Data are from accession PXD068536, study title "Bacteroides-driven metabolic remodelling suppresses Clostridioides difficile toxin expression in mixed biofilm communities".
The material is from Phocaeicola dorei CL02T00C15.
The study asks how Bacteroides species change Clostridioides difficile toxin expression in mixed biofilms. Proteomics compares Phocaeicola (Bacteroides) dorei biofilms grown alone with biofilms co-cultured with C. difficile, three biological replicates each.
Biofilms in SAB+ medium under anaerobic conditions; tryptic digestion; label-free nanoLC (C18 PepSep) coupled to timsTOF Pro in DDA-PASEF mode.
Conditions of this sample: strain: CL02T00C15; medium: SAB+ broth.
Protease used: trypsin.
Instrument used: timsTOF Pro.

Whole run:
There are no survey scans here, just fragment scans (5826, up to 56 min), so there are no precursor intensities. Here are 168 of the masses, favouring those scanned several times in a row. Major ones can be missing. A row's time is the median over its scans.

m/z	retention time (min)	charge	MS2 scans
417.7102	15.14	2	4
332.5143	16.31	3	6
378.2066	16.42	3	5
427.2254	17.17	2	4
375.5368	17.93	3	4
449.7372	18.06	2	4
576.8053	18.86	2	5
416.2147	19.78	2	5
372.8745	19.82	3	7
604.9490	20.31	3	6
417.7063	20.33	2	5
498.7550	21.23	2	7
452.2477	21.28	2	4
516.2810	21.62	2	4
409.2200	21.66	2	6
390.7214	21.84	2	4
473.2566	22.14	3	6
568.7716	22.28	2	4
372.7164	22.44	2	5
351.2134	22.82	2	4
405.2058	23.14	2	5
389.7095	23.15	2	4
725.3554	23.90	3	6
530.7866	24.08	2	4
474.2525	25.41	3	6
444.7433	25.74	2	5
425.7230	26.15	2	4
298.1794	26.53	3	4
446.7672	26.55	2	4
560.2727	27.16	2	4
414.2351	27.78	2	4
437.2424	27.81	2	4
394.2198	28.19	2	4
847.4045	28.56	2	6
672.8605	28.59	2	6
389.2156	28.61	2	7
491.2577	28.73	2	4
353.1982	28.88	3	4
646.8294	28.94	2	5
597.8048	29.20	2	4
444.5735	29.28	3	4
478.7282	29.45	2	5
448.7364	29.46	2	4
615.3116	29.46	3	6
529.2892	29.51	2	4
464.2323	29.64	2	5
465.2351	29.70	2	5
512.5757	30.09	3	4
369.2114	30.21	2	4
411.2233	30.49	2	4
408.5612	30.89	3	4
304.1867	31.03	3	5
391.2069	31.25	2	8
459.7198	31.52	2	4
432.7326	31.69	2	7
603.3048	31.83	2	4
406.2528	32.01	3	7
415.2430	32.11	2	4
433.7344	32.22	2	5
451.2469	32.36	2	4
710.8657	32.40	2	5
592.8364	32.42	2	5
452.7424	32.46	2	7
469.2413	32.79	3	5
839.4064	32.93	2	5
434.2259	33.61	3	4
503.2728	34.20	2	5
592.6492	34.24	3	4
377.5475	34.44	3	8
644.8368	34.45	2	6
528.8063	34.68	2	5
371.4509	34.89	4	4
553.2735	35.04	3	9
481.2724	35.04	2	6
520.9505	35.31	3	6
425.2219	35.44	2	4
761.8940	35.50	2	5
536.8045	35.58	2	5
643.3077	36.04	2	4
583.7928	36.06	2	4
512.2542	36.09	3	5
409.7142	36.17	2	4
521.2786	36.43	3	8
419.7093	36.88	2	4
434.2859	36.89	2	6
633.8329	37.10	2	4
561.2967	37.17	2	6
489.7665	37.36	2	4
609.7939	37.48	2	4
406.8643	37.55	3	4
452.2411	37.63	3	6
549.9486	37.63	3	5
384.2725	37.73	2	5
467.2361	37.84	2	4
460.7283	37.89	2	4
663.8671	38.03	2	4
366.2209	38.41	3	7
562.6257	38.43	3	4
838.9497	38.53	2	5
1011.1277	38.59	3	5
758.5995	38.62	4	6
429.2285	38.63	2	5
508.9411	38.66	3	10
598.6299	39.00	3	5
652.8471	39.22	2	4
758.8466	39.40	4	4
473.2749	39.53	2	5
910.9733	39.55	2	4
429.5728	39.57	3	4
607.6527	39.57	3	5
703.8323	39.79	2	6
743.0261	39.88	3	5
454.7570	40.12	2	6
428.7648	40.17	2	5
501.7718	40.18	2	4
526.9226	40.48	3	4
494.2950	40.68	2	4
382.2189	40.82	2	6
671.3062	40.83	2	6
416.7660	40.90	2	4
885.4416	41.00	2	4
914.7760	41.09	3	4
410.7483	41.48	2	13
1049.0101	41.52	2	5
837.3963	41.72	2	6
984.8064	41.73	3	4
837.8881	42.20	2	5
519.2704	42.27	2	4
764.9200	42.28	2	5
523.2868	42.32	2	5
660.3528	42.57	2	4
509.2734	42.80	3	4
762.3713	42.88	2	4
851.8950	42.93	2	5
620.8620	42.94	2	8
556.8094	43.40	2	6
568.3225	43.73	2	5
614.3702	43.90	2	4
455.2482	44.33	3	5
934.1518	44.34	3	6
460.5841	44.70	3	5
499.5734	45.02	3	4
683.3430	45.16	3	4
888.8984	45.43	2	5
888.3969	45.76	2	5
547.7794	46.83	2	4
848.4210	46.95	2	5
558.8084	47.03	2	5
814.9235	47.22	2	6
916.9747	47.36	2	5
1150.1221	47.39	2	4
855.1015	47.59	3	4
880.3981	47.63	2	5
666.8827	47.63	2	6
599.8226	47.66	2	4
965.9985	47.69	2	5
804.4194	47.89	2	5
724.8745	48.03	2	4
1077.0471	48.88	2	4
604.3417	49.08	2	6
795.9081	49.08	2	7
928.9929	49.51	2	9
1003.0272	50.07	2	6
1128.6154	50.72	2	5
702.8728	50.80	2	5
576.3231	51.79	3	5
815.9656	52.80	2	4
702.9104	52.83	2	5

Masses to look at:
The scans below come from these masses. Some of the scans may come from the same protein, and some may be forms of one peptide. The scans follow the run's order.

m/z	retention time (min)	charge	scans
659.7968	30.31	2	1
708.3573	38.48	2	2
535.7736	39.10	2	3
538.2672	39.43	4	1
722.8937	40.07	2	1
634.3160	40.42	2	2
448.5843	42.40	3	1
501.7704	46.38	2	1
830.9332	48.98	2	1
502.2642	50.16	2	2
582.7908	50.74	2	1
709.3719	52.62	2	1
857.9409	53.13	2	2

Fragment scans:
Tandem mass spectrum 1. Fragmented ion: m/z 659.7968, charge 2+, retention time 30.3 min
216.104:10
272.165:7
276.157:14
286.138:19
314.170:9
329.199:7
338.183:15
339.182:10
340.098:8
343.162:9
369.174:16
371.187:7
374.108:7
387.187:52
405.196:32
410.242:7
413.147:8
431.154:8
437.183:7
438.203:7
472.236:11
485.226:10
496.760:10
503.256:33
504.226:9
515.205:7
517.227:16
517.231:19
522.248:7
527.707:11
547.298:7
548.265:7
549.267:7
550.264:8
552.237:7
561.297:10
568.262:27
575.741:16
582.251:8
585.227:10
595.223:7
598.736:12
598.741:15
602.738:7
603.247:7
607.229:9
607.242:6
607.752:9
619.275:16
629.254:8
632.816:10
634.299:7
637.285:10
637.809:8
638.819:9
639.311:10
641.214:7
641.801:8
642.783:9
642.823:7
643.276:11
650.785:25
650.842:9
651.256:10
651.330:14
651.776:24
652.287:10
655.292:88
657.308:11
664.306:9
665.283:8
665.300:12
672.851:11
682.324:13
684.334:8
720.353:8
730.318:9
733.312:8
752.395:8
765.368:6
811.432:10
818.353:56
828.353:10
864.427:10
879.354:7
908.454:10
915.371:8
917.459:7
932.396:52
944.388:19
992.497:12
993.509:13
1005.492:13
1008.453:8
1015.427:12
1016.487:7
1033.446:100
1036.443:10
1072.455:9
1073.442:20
Interpretation: DGITNYSYEEK
Confidence: near certain, 99%
Also possible: none
Source protein: Lipoprotein (E1J06_13170, A0AAX2R576)
Fragment assignments: {"276.157": "y2", "286.138": "b3", "369.174": "b4-H2O", "387.187": "b4", "405.196": "y3", "517.227": "y8^2", "568.262": "y4", "637.285": "y5-H2O", "650.785": "precursor-H2O^2", "655.292": "y5", "733.312": "b7-H2O", "818.353": "y6", "915.371": "y7-NH3", "932.396": "y7", "1015.427": "y8-H2O", "1033.446": "y8"}

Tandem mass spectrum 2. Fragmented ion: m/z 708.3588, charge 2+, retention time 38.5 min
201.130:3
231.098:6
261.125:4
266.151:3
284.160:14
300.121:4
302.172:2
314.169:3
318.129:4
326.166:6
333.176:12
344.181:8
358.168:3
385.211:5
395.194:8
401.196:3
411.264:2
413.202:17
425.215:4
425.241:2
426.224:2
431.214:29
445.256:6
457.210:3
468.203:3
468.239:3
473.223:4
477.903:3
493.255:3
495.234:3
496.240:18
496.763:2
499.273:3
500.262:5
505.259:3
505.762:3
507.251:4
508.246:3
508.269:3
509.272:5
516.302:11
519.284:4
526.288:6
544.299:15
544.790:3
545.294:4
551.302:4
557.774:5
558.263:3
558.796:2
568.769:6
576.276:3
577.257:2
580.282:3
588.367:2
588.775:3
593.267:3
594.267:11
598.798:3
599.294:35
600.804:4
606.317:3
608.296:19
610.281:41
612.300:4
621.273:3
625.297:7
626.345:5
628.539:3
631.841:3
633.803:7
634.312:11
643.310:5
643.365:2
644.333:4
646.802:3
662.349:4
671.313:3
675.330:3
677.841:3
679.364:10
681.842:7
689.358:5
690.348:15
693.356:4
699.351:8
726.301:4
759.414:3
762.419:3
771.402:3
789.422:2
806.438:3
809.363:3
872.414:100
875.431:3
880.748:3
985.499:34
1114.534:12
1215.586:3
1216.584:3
Interpretation: LSTELYVNYGEK
Confidence: near certain, 99%
Also possible: none
Source protein: Lipoprotein (E1J06_13170, A0AAX2R576)
Fragment assignments: {"231.098": "internal TE", "284.160": "b3-H2O", "300.121": "internal STE-H2O", "302.172": "b3", "318.129": "internal STE", "333.176": "y3", "344.181": "internal TEL", "413.202": "b4-H2O", "431.214": "b4", "493.255": "y8^2", "496.240": "y4", "516.302": "a5", "526.288": "b5-H2O", "544.299": "b5", "557.774": "y9^2", "593.267": "y5-NH3", "599.294": "y10-H2O^2", "608.296": "y10^2", "610.281": "y5", "643.310": "y11-NH3^2", "689.358": "b6-H2O", "699.351": "precursor-H2O^2", "806.438": "b7", "872.414": "y7", "985.499": "y8", "1114.534": "y9", "1215.586": "y10", "1216.584": "y10+i"}

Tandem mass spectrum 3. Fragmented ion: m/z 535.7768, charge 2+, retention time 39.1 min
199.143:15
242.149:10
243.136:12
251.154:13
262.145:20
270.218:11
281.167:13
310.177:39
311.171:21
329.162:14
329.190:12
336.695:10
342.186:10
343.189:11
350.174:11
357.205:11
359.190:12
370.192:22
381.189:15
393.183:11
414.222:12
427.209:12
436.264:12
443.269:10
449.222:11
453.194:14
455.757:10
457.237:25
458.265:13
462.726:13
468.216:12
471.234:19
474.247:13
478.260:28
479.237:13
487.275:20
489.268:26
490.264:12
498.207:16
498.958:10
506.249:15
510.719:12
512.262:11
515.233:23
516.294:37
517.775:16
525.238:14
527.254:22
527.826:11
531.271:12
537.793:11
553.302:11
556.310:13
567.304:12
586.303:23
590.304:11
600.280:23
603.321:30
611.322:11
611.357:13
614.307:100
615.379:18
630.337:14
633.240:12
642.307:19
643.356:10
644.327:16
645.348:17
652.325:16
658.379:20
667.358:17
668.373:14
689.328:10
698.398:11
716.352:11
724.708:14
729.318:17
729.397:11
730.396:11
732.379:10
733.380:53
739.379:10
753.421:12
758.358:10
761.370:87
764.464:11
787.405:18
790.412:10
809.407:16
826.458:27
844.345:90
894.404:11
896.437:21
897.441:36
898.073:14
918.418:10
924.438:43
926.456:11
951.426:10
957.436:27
Interpretation: DRGWVFYK
Confidence: near certain, 98%
Also possible: none
Source protein: Lipoprotein (E1J06_13170, A0AAX2R576)
Fragment assignments: {"310.177": "y2", "329.162": "b3", "381.189": "b6^2", "457.237": "y3", "462.726": "b7^2", "478.260": "y7^2", "498.207": "b4-NH3", "515.233": "b4", "527.254": "precursor-NH3^2", "556.310": "y4", "614.307": "b5", "733.380": "a6", "761.370": "b6", "896.437": "a7", "924.438": "b7"}

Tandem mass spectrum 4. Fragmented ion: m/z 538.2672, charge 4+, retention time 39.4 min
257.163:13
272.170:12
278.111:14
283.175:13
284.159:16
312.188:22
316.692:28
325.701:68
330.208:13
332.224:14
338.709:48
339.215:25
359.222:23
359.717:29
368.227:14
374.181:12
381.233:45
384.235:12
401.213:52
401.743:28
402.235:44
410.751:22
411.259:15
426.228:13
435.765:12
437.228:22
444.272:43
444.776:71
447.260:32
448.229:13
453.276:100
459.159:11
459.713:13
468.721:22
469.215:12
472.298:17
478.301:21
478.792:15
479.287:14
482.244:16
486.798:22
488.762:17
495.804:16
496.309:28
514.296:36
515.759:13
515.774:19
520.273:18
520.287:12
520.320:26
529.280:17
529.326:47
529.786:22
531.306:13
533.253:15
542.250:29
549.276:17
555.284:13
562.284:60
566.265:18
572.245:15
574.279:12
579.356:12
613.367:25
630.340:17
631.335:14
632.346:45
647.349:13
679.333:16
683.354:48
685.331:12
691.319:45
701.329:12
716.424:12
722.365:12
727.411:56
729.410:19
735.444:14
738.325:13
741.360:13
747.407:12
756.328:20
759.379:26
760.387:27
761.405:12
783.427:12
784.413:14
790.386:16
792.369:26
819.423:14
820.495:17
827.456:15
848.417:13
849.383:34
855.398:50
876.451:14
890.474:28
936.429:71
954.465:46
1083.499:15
Interpretation: DGVYHPSVVIFSGTEDN(+0.98)GKK
Confidence: very likely, 95%
Also possible: none
Source protein: Lipoprotein (E1J06_13170, A0AAX2R576)
Fragment assignments: {"284.159": "internal PSV", "332.224": "y3", "447.260": "y4", "459.713": "y9-H2O^2", "468.721": "y9^2", "496.309": "internal PSVVI", "533.253": "y10-H2O^2", "542.250": "y10^2", "562.284": "y5", "572.245": "b5", "691.319": "y6", "738.325": "b7-H2O", "756.328": "b7", "792.369": "y7", "849.383": "y8", "855.398": "b8", "936.429": "y9", "954.465": "b9", "1083.499": "y10"}

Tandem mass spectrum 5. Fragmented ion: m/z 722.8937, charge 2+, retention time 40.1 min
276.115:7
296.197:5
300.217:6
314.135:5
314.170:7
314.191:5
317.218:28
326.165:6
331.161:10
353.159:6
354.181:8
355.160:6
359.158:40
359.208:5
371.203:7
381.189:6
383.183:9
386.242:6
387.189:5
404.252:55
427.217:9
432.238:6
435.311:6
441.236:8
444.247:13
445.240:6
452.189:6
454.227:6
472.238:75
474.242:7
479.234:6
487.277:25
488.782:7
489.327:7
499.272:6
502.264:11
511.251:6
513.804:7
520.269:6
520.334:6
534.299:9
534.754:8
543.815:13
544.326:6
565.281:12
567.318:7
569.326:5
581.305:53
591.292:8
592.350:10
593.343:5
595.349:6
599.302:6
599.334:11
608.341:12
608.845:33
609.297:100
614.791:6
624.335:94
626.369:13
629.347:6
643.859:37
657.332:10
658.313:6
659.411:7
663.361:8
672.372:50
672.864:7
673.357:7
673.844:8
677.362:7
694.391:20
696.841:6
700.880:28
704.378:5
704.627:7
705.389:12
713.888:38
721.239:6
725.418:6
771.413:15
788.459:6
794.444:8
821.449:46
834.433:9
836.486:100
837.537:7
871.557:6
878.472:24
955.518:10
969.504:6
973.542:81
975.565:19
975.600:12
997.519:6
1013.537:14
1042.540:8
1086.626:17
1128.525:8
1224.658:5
Interpretation: TGAELHIVGYSLGK
Confidence: near certain, 99%
Also possible: none
Source protein: Lipoprotein (E1J06_13170, A0AAX2R576)
Fragment assignments: {"314.170": "internal AEL", "317.218": "y3", "331.161": "a4", "359.158": "b4", "386.242": "y4-H2O", "404.252": "y4", "444.247": "a5", "454.227": "b5-H2O", "472.238": "b5", "487.277": "y9^2", "543.815": "y10^2", "567.318": "y5", "581.305": "a6", "591.292": "b6-H2O", "599.334": "y11-H2O^2", "608.341": "y11^2", "609.297": "b6", "624.335": "y6", "643.859": "y12^2", "663.361": "y13-H2O^2", "672.372": "y13^2", "704.378": "b7-H2O", "705.389": "y7-H2O", "713.888": "precursor-H2O^2", "821.449": "b8", "836.486": "y8", "878.472": "b9", "973.542": "y9", "1086.626": "y10"}

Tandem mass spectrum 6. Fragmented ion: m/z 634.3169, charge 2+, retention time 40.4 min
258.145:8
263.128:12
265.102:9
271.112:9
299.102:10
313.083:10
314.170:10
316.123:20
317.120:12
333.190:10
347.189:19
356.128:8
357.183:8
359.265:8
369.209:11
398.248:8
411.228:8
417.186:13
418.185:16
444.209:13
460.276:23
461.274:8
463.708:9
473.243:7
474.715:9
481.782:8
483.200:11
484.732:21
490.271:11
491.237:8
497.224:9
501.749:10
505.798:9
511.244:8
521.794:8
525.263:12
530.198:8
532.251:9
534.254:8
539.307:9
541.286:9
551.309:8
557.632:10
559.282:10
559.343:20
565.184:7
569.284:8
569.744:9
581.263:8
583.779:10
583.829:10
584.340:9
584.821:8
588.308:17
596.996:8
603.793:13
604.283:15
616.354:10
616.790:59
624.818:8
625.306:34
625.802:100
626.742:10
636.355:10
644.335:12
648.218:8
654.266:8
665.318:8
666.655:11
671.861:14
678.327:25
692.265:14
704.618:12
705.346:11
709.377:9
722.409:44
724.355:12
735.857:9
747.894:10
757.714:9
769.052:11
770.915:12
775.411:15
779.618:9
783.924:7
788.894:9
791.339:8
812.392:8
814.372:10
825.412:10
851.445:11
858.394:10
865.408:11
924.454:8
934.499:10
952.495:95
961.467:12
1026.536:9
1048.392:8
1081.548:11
Interpretation: WETEYVLAEK
Confidence: near certain, 99%
Also possible: none
Source protein: Lipoprotein (E1J06_13170, A0AAX2R576)
Fragment assignments: {"258.145": "y2-H2O", "314.170": "internal LAE", "316.123": "b2", "347.189": "y3", "460.276": "y4", "559.343": "y5", "625.306": "precursor-H2O^2", "625.802": "precursor-NH3^2", "722.409": "y6", "851.445": "y7", "934.499": "y8-H2O", "952.495": "y8", "1081.548": "y9"}

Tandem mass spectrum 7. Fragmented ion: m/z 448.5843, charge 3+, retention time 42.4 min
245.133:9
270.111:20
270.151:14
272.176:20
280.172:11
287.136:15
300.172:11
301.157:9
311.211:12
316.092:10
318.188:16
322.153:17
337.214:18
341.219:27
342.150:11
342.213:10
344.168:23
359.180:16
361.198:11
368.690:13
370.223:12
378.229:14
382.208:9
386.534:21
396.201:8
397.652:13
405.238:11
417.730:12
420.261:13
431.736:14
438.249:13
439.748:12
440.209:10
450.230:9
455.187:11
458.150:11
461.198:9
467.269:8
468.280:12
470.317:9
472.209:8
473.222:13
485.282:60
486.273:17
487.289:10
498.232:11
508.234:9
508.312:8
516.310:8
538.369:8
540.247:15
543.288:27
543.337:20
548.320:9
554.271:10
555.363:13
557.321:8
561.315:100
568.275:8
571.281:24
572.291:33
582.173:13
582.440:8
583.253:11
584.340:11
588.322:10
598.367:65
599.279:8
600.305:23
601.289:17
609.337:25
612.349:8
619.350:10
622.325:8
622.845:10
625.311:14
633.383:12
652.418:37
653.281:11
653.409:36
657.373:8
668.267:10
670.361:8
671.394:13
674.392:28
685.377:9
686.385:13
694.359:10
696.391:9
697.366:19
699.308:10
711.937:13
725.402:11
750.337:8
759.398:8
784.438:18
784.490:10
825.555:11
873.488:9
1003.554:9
Interpretation: VNKNDVLSIWR
Confidence: near certain, 99%
Also possible: none
Source protein: Lipoprotein (E1J06_13170, A0AAX2R576)
Fragment assignments: {"342.213": "b3", "344.168": "y2-NH3", "361.198": "y2", "378.229": "y6-H2O^2", "438.249": "b4-H2O", "543.288": "a5", "561.315": "y4", "571.281": "b5", "622.845": "y10^2", "657.373": "y5-NH3", "670.361": "b6", "674.392": "y5"}

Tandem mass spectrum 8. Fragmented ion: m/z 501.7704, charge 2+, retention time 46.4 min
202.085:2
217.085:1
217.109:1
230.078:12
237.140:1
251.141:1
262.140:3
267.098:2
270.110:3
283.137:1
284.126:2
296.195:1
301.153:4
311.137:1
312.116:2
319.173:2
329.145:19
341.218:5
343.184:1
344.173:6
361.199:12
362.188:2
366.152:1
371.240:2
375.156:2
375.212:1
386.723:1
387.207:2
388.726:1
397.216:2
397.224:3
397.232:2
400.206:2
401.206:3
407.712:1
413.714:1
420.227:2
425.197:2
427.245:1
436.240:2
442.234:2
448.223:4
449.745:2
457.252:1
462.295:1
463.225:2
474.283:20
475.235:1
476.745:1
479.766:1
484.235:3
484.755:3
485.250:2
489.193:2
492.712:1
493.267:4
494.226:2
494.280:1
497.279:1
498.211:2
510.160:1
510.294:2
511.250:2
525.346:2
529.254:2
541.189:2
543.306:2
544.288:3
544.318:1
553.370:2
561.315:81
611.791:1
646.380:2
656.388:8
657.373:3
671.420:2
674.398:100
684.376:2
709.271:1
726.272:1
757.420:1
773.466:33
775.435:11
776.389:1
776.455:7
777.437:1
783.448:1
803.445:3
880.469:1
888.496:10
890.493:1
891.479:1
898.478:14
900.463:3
Against scan 7, the neutral mass is about 341.20 Da lighter. The peaks in common include that scan's y2, y4 and y5. Shifted by that mass: scan 7's b5 to 230.078 (b2 here).
Interpretation: NDVLSIWR
Confidence: near certain, 99%
Also possible: none
Source protein: Lipoprotein (E1J06_13170, A0AAX2R576)
Fragment assignments: {"202.085": "a2", "230.078": "b2", "301.153": "a3", "311.137": "b3-H2O", "312.116": "b3-NH3", "329.145": "b3", "344.173": "y2-NH3", "361.199": "y2", "436.240": "y7-NH3^2", "442.234": "b4", "457.252": "y3-NH3", "474.283": "y3", "511.250": "b5-H2O", "543.306": "y4-H2O", "544.288": "y4-NH3", "561.315": "y4", "656.388": "y5-H2O", "657.373": "y5-NH3", "674.398": "y5", "773.466": "y6", "888.496": "y7"}

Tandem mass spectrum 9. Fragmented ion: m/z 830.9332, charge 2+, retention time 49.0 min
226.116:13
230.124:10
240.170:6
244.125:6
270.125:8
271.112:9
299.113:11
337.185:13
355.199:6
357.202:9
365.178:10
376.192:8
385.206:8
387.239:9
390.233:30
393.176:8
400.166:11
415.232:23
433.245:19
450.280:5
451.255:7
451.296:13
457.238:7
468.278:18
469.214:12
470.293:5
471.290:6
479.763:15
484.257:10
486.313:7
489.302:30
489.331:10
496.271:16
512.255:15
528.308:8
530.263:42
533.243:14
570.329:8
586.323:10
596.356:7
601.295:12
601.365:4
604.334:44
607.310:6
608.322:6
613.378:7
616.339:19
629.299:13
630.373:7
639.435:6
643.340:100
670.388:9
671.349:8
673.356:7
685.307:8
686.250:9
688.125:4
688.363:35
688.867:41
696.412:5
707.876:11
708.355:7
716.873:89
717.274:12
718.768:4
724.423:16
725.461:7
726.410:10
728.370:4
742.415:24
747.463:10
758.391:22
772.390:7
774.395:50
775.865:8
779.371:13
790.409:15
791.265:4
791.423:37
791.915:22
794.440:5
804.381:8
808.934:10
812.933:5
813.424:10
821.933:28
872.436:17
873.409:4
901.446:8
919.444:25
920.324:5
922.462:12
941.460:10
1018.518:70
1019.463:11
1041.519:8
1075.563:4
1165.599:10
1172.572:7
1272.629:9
Interpretation: LDGPLFVEWDVKDK
Confidence: near certain, 99%
Also possible: none
Source protein: Lipoprotein (E1J06_13170, A0AAX2R576)
Fragment assignments: {"244.125": "y2-H2O", "365.178": "b4-H2O", "390.233": "y3", "415.232": "internal GPLF", "468.278": "a5", "471.290": "y4-H2O", "489.302": "y4", "496.271": "b5", "586.323": "y5-H2O", "604.334": "y5", "643.340": "b6", "688.363": "y11^2", "688.867": "y11^2+i", "707.876": "y12-H2O^2", "708.355": "y12-NH3^2", "716.873": "y12^2", "742.415": "b7", "772.390": "y6-H2O", "774.395": "y13^2", "790.409": "y6", "821.933": "precursor-H2O^2", "901.446": "y7-H2O", "919.444": "y7", "1018.518": "y8", "1165.599": "y9", "1172.572": "b10"}

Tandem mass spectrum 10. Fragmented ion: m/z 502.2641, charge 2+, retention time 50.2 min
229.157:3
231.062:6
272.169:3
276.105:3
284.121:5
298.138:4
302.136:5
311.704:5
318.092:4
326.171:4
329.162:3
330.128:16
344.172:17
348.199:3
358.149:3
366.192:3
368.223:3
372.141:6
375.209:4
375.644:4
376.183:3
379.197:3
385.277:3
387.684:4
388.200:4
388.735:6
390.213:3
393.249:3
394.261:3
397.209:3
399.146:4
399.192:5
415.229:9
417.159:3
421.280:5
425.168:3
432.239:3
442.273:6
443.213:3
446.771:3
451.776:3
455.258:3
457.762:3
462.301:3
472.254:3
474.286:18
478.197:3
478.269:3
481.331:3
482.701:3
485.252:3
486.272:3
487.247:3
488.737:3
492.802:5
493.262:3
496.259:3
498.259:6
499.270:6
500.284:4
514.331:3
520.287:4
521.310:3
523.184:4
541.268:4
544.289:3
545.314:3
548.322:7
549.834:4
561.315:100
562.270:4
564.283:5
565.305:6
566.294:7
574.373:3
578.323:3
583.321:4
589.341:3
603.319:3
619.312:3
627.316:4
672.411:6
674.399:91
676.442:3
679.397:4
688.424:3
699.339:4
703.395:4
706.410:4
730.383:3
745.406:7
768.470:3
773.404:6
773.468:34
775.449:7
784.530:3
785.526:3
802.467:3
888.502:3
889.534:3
Against scan 8, this peptide measures about 0.99 Da heavier. The peaks in common include scan 8's y3, y4, y5, y6 and y7. Shifted by that mass: that scan's b2 to 231.062, b3 to 330.128, b4 to 443.213.
Interpretation: N(+0.98)DVLSIWR
Confidence: near certain, 98%
Also possible: none
Source protein: Lipoprotein (E1J06_13170, A0AAX2R576)
Fragment assignments: {"231.062": "b2", "302.136": "a3", "330.128": "b3", "344.172": "y2-NH3", "443.213": "b4", "474.286": "y3", "493.262": "precursor-H2O^2", "500.284": "internal LSIW", "544.289": "y4-NH3", "561.315": "y4", "674.399": "y5", "773.468": "y6", "888.502": "y7"}

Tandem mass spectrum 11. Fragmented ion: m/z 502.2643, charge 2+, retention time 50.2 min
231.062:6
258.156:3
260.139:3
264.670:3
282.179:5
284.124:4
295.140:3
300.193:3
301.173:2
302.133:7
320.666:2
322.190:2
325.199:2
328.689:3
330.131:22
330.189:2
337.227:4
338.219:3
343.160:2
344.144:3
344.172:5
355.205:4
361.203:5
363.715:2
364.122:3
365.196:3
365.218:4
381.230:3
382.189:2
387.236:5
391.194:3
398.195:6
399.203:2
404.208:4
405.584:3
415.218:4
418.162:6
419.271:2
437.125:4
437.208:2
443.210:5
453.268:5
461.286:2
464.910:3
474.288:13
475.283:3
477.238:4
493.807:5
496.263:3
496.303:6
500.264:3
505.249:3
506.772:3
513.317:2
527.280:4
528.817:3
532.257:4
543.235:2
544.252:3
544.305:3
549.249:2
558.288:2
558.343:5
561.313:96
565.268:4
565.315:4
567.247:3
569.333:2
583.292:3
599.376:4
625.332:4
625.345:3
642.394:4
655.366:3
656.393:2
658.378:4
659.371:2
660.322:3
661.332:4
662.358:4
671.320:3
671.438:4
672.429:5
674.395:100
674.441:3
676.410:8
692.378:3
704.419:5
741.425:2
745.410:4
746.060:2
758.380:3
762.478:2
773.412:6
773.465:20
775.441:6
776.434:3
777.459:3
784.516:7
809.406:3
The same precursor as scan 10 and at about the same time. Shared peaks include scan 10's b2, b3, b4, y3, y4, y5 and y6.
Interpretation: N(+0.98)DVLSIWR
Confidence: very likely, 95%
Also possible: none
Source protein: Lipoprotein (E1J06_13170, A0AAX2R576)
Fragment assignments: {"231.062": "b2", "282.179": "internal VLS-H2O", "300.193": "internal VLS", "302.133": "a3", "330.131": "b3", "344.172": "y2-NH3", "361.203": "y2", "387.236": "y6^2", "415.218": "a4", "443.210": "b4", "474.288": "y3", "561.313": "y4", "656.393": "y5-H2O", "674.395": "y5", "773.465": "y6"}

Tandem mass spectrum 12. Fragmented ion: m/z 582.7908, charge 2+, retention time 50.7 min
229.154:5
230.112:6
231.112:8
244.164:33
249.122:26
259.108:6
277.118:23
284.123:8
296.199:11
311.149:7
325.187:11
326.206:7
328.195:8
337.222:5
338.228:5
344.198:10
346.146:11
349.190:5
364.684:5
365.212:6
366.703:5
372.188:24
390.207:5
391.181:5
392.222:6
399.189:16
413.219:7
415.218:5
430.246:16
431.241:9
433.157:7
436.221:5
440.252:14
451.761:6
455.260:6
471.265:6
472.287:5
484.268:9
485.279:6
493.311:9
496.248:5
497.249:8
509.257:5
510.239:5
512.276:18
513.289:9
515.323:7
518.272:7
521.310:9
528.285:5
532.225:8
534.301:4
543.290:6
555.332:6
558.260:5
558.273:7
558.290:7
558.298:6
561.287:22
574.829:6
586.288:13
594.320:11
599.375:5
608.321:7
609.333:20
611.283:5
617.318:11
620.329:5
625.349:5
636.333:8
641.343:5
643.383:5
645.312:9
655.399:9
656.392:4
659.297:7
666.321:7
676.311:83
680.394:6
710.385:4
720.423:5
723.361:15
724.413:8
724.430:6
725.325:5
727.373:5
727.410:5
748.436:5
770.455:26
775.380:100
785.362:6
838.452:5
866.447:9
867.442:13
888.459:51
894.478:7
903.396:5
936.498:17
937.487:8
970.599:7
Interpretation: EFIVDMWPK
Confidence: near certain, 99%
Also possible: none
Source protein: Lipoprotein (E1J06_13170, A0AAX2R576)
Fragment assignments: {"244.164": "y2", "249.122": "a2", "259.108": "b2-H2O", "277.118": "b2", "372.188": "b3-H2O", "390.207": "b3", "413.219": "y3-NH3", "430.246": "y3", "433.157": "internal DMW", "436.221": "y7-NH3^2", "471.265": "b4-H2O", "509.257": "y8-H2O^2", "518.272": "y8^2", "532.225": "internal VDMW", "561.287": "y4", "586.288": "b5-H2O", "659.297": "y5-NH3", "676.311": "y5", "775.380": "y6", "888.459": "y7", "903.396": "b7-H2O"}

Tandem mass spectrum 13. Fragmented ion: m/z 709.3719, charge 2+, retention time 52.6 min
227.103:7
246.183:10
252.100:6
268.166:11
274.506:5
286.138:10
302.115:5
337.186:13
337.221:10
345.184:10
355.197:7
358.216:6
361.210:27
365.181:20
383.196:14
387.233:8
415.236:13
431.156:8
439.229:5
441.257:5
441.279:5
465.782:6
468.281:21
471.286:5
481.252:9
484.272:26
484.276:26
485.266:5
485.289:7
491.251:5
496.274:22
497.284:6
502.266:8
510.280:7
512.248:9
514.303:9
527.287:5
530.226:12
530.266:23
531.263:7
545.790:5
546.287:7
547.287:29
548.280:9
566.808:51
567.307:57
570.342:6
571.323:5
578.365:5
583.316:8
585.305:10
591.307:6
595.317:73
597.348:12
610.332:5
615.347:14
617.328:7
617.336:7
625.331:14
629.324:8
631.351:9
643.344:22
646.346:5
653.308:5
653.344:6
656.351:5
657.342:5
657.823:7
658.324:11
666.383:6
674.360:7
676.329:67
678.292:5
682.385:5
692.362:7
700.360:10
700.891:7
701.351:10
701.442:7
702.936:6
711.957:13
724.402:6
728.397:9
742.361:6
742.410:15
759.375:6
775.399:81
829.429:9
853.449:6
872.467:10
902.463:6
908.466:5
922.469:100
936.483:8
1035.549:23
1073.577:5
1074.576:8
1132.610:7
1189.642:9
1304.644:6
Against scan 9, the neutral mass is about 243.12 Da lighter. Recurring here: that scan's b5, b6 and b7. Shifted by that mass: that scan's y4 to 246.183 (y2 here), y5 to 361.210 (y3 here), y6 to 547.287 (y4 here), y7 to 676.329 (y5 here), y8 to 775.399 (y6 here).
Interpretation: LDGPLFVEWDVK
Confidence: near certain, 99%
Also possible: none
Source protein: Lipoprotein (E1J06_13170, A0AAX2R576)
Fragment assignments: {"246.183": "y2", "268.166": "internal GPL", "286.138": "b3", "302.115": "internal WD", "355.197": "a4", "361.210": "y3", "365.181": "b4-H2O", "383.196": "b4", "415.236": "internal GPLF", "431.156": "internal EWD", "468.281": "a5", "496.274": "b5", "530.226": "internal VEWD", "530.266": "y4-NH3", "547.287": "y4", "566.808": "y9^2", "567.307": "y9^2+i", "595.317": "y10^2", "615.347": "a6", "625.331": "b6-H2O", "643.344": "b6", "658.324": "y5-H2O", "676.329": "y5", "700.360": "precursor-H2O^2", "724.402": "b7-H2O", "742.410": "b7", "775.399": "y6", "853.449": "b8-H2O", "922.469": "y7", "1035.549": "y8", "1132.610": "y9", "1189.642": "y10", "1304.644": "y11"}

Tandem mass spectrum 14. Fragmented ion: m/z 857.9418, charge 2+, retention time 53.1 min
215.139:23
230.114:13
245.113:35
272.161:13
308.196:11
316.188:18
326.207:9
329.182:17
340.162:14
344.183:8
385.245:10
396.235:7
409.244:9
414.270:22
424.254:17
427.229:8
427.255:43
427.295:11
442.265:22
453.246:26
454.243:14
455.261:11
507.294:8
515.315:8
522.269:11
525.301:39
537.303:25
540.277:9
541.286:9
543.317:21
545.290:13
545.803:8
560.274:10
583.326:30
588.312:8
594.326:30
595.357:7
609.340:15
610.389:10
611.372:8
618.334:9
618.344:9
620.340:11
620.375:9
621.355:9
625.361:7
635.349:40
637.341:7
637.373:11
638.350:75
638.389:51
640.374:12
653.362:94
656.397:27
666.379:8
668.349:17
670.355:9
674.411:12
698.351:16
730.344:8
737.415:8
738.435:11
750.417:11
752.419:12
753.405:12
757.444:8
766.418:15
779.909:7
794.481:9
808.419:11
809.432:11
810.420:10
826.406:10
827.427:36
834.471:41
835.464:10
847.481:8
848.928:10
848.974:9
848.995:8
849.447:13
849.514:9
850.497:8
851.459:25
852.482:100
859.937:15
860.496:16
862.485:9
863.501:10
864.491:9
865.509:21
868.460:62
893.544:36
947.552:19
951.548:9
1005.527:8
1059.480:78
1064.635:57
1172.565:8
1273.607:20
Interpretation: GTIGITLPMTFDSSFK
Confidence: very likely, 90%
Also possible: none
Source protein: Lipoprotein (E1J06_13170, A0AAX2R576)
Fragment assignments: {"272.161": "b3", "329.182": "b4", "414.270": "a5", "424.254": "b5-H2O", "442.265": "b5", "515.315": "a6", "525.301": "b6-H2O", "543.317": "b6", "638.389": "b7-H2O", "656.397": "b7", "730.344": "y6", "848.928": "precursor-H2O^2", "1059.480": "y9", "1172.565": "y10", "1273.607": "y11"}

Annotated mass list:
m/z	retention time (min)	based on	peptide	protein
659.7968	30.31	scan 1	DGITNYSYEEK	Lipoprotein (A0AAX2R576)
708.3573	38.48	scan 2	LSTELYVNYGEK	Lipoprotein (A0AAX2R576)
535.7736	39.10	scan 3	DRGWVFYK	Lipoprotein (A0AAX2R576)
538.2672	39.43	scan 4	DGVYHPSVVIFSGTEDN(+0.98)GKK	Lipoprotein (A0AAX2R576)
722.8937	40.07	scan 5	TGAELHIVGYSLGK	Lipoprotein (A0AAX2R576)
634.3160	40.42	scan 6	WETEYVLAEK	Lipoprotein (A0AAX2R576)
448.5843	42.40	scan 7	VNKNDVLSIWR	Lipoprotein (A0AAX2R576)
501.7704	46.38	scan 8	NDVLSIWR	Lipoprotein (A0AAX2R576)
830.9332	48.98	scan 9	LDGPLFVEWDVKDK	Lipoprotein (A0AAX2R576)
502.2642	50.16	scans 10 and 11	N(+0.98)DVLSIWR	Lipoprotein (A0AAX2R576)
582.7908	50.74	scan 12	EFIVDMWPK	Lipoprotein (A0AAX2R576)
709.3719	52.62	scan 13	LDGPLFVEWDVK	Lipoprotein (A0AAX2R576)
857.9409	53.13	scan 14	GTIGITLPMTFDSSFK	Lipoprotein (A0AAX2R576)

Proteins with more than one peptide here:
- Scans 1, 2, 3, 4, 5, 6, 7, 8, 9, 10, 11, 12, 13 and 14: 12 peptides of Lipoprotein (E1J06_13170, A0AAX2R576). These scans cover residues 91-101, 142-153, 162-181, 201-211, 252-265, 309-324, 332-339, 418-441 and 447-455 of its 455 residues.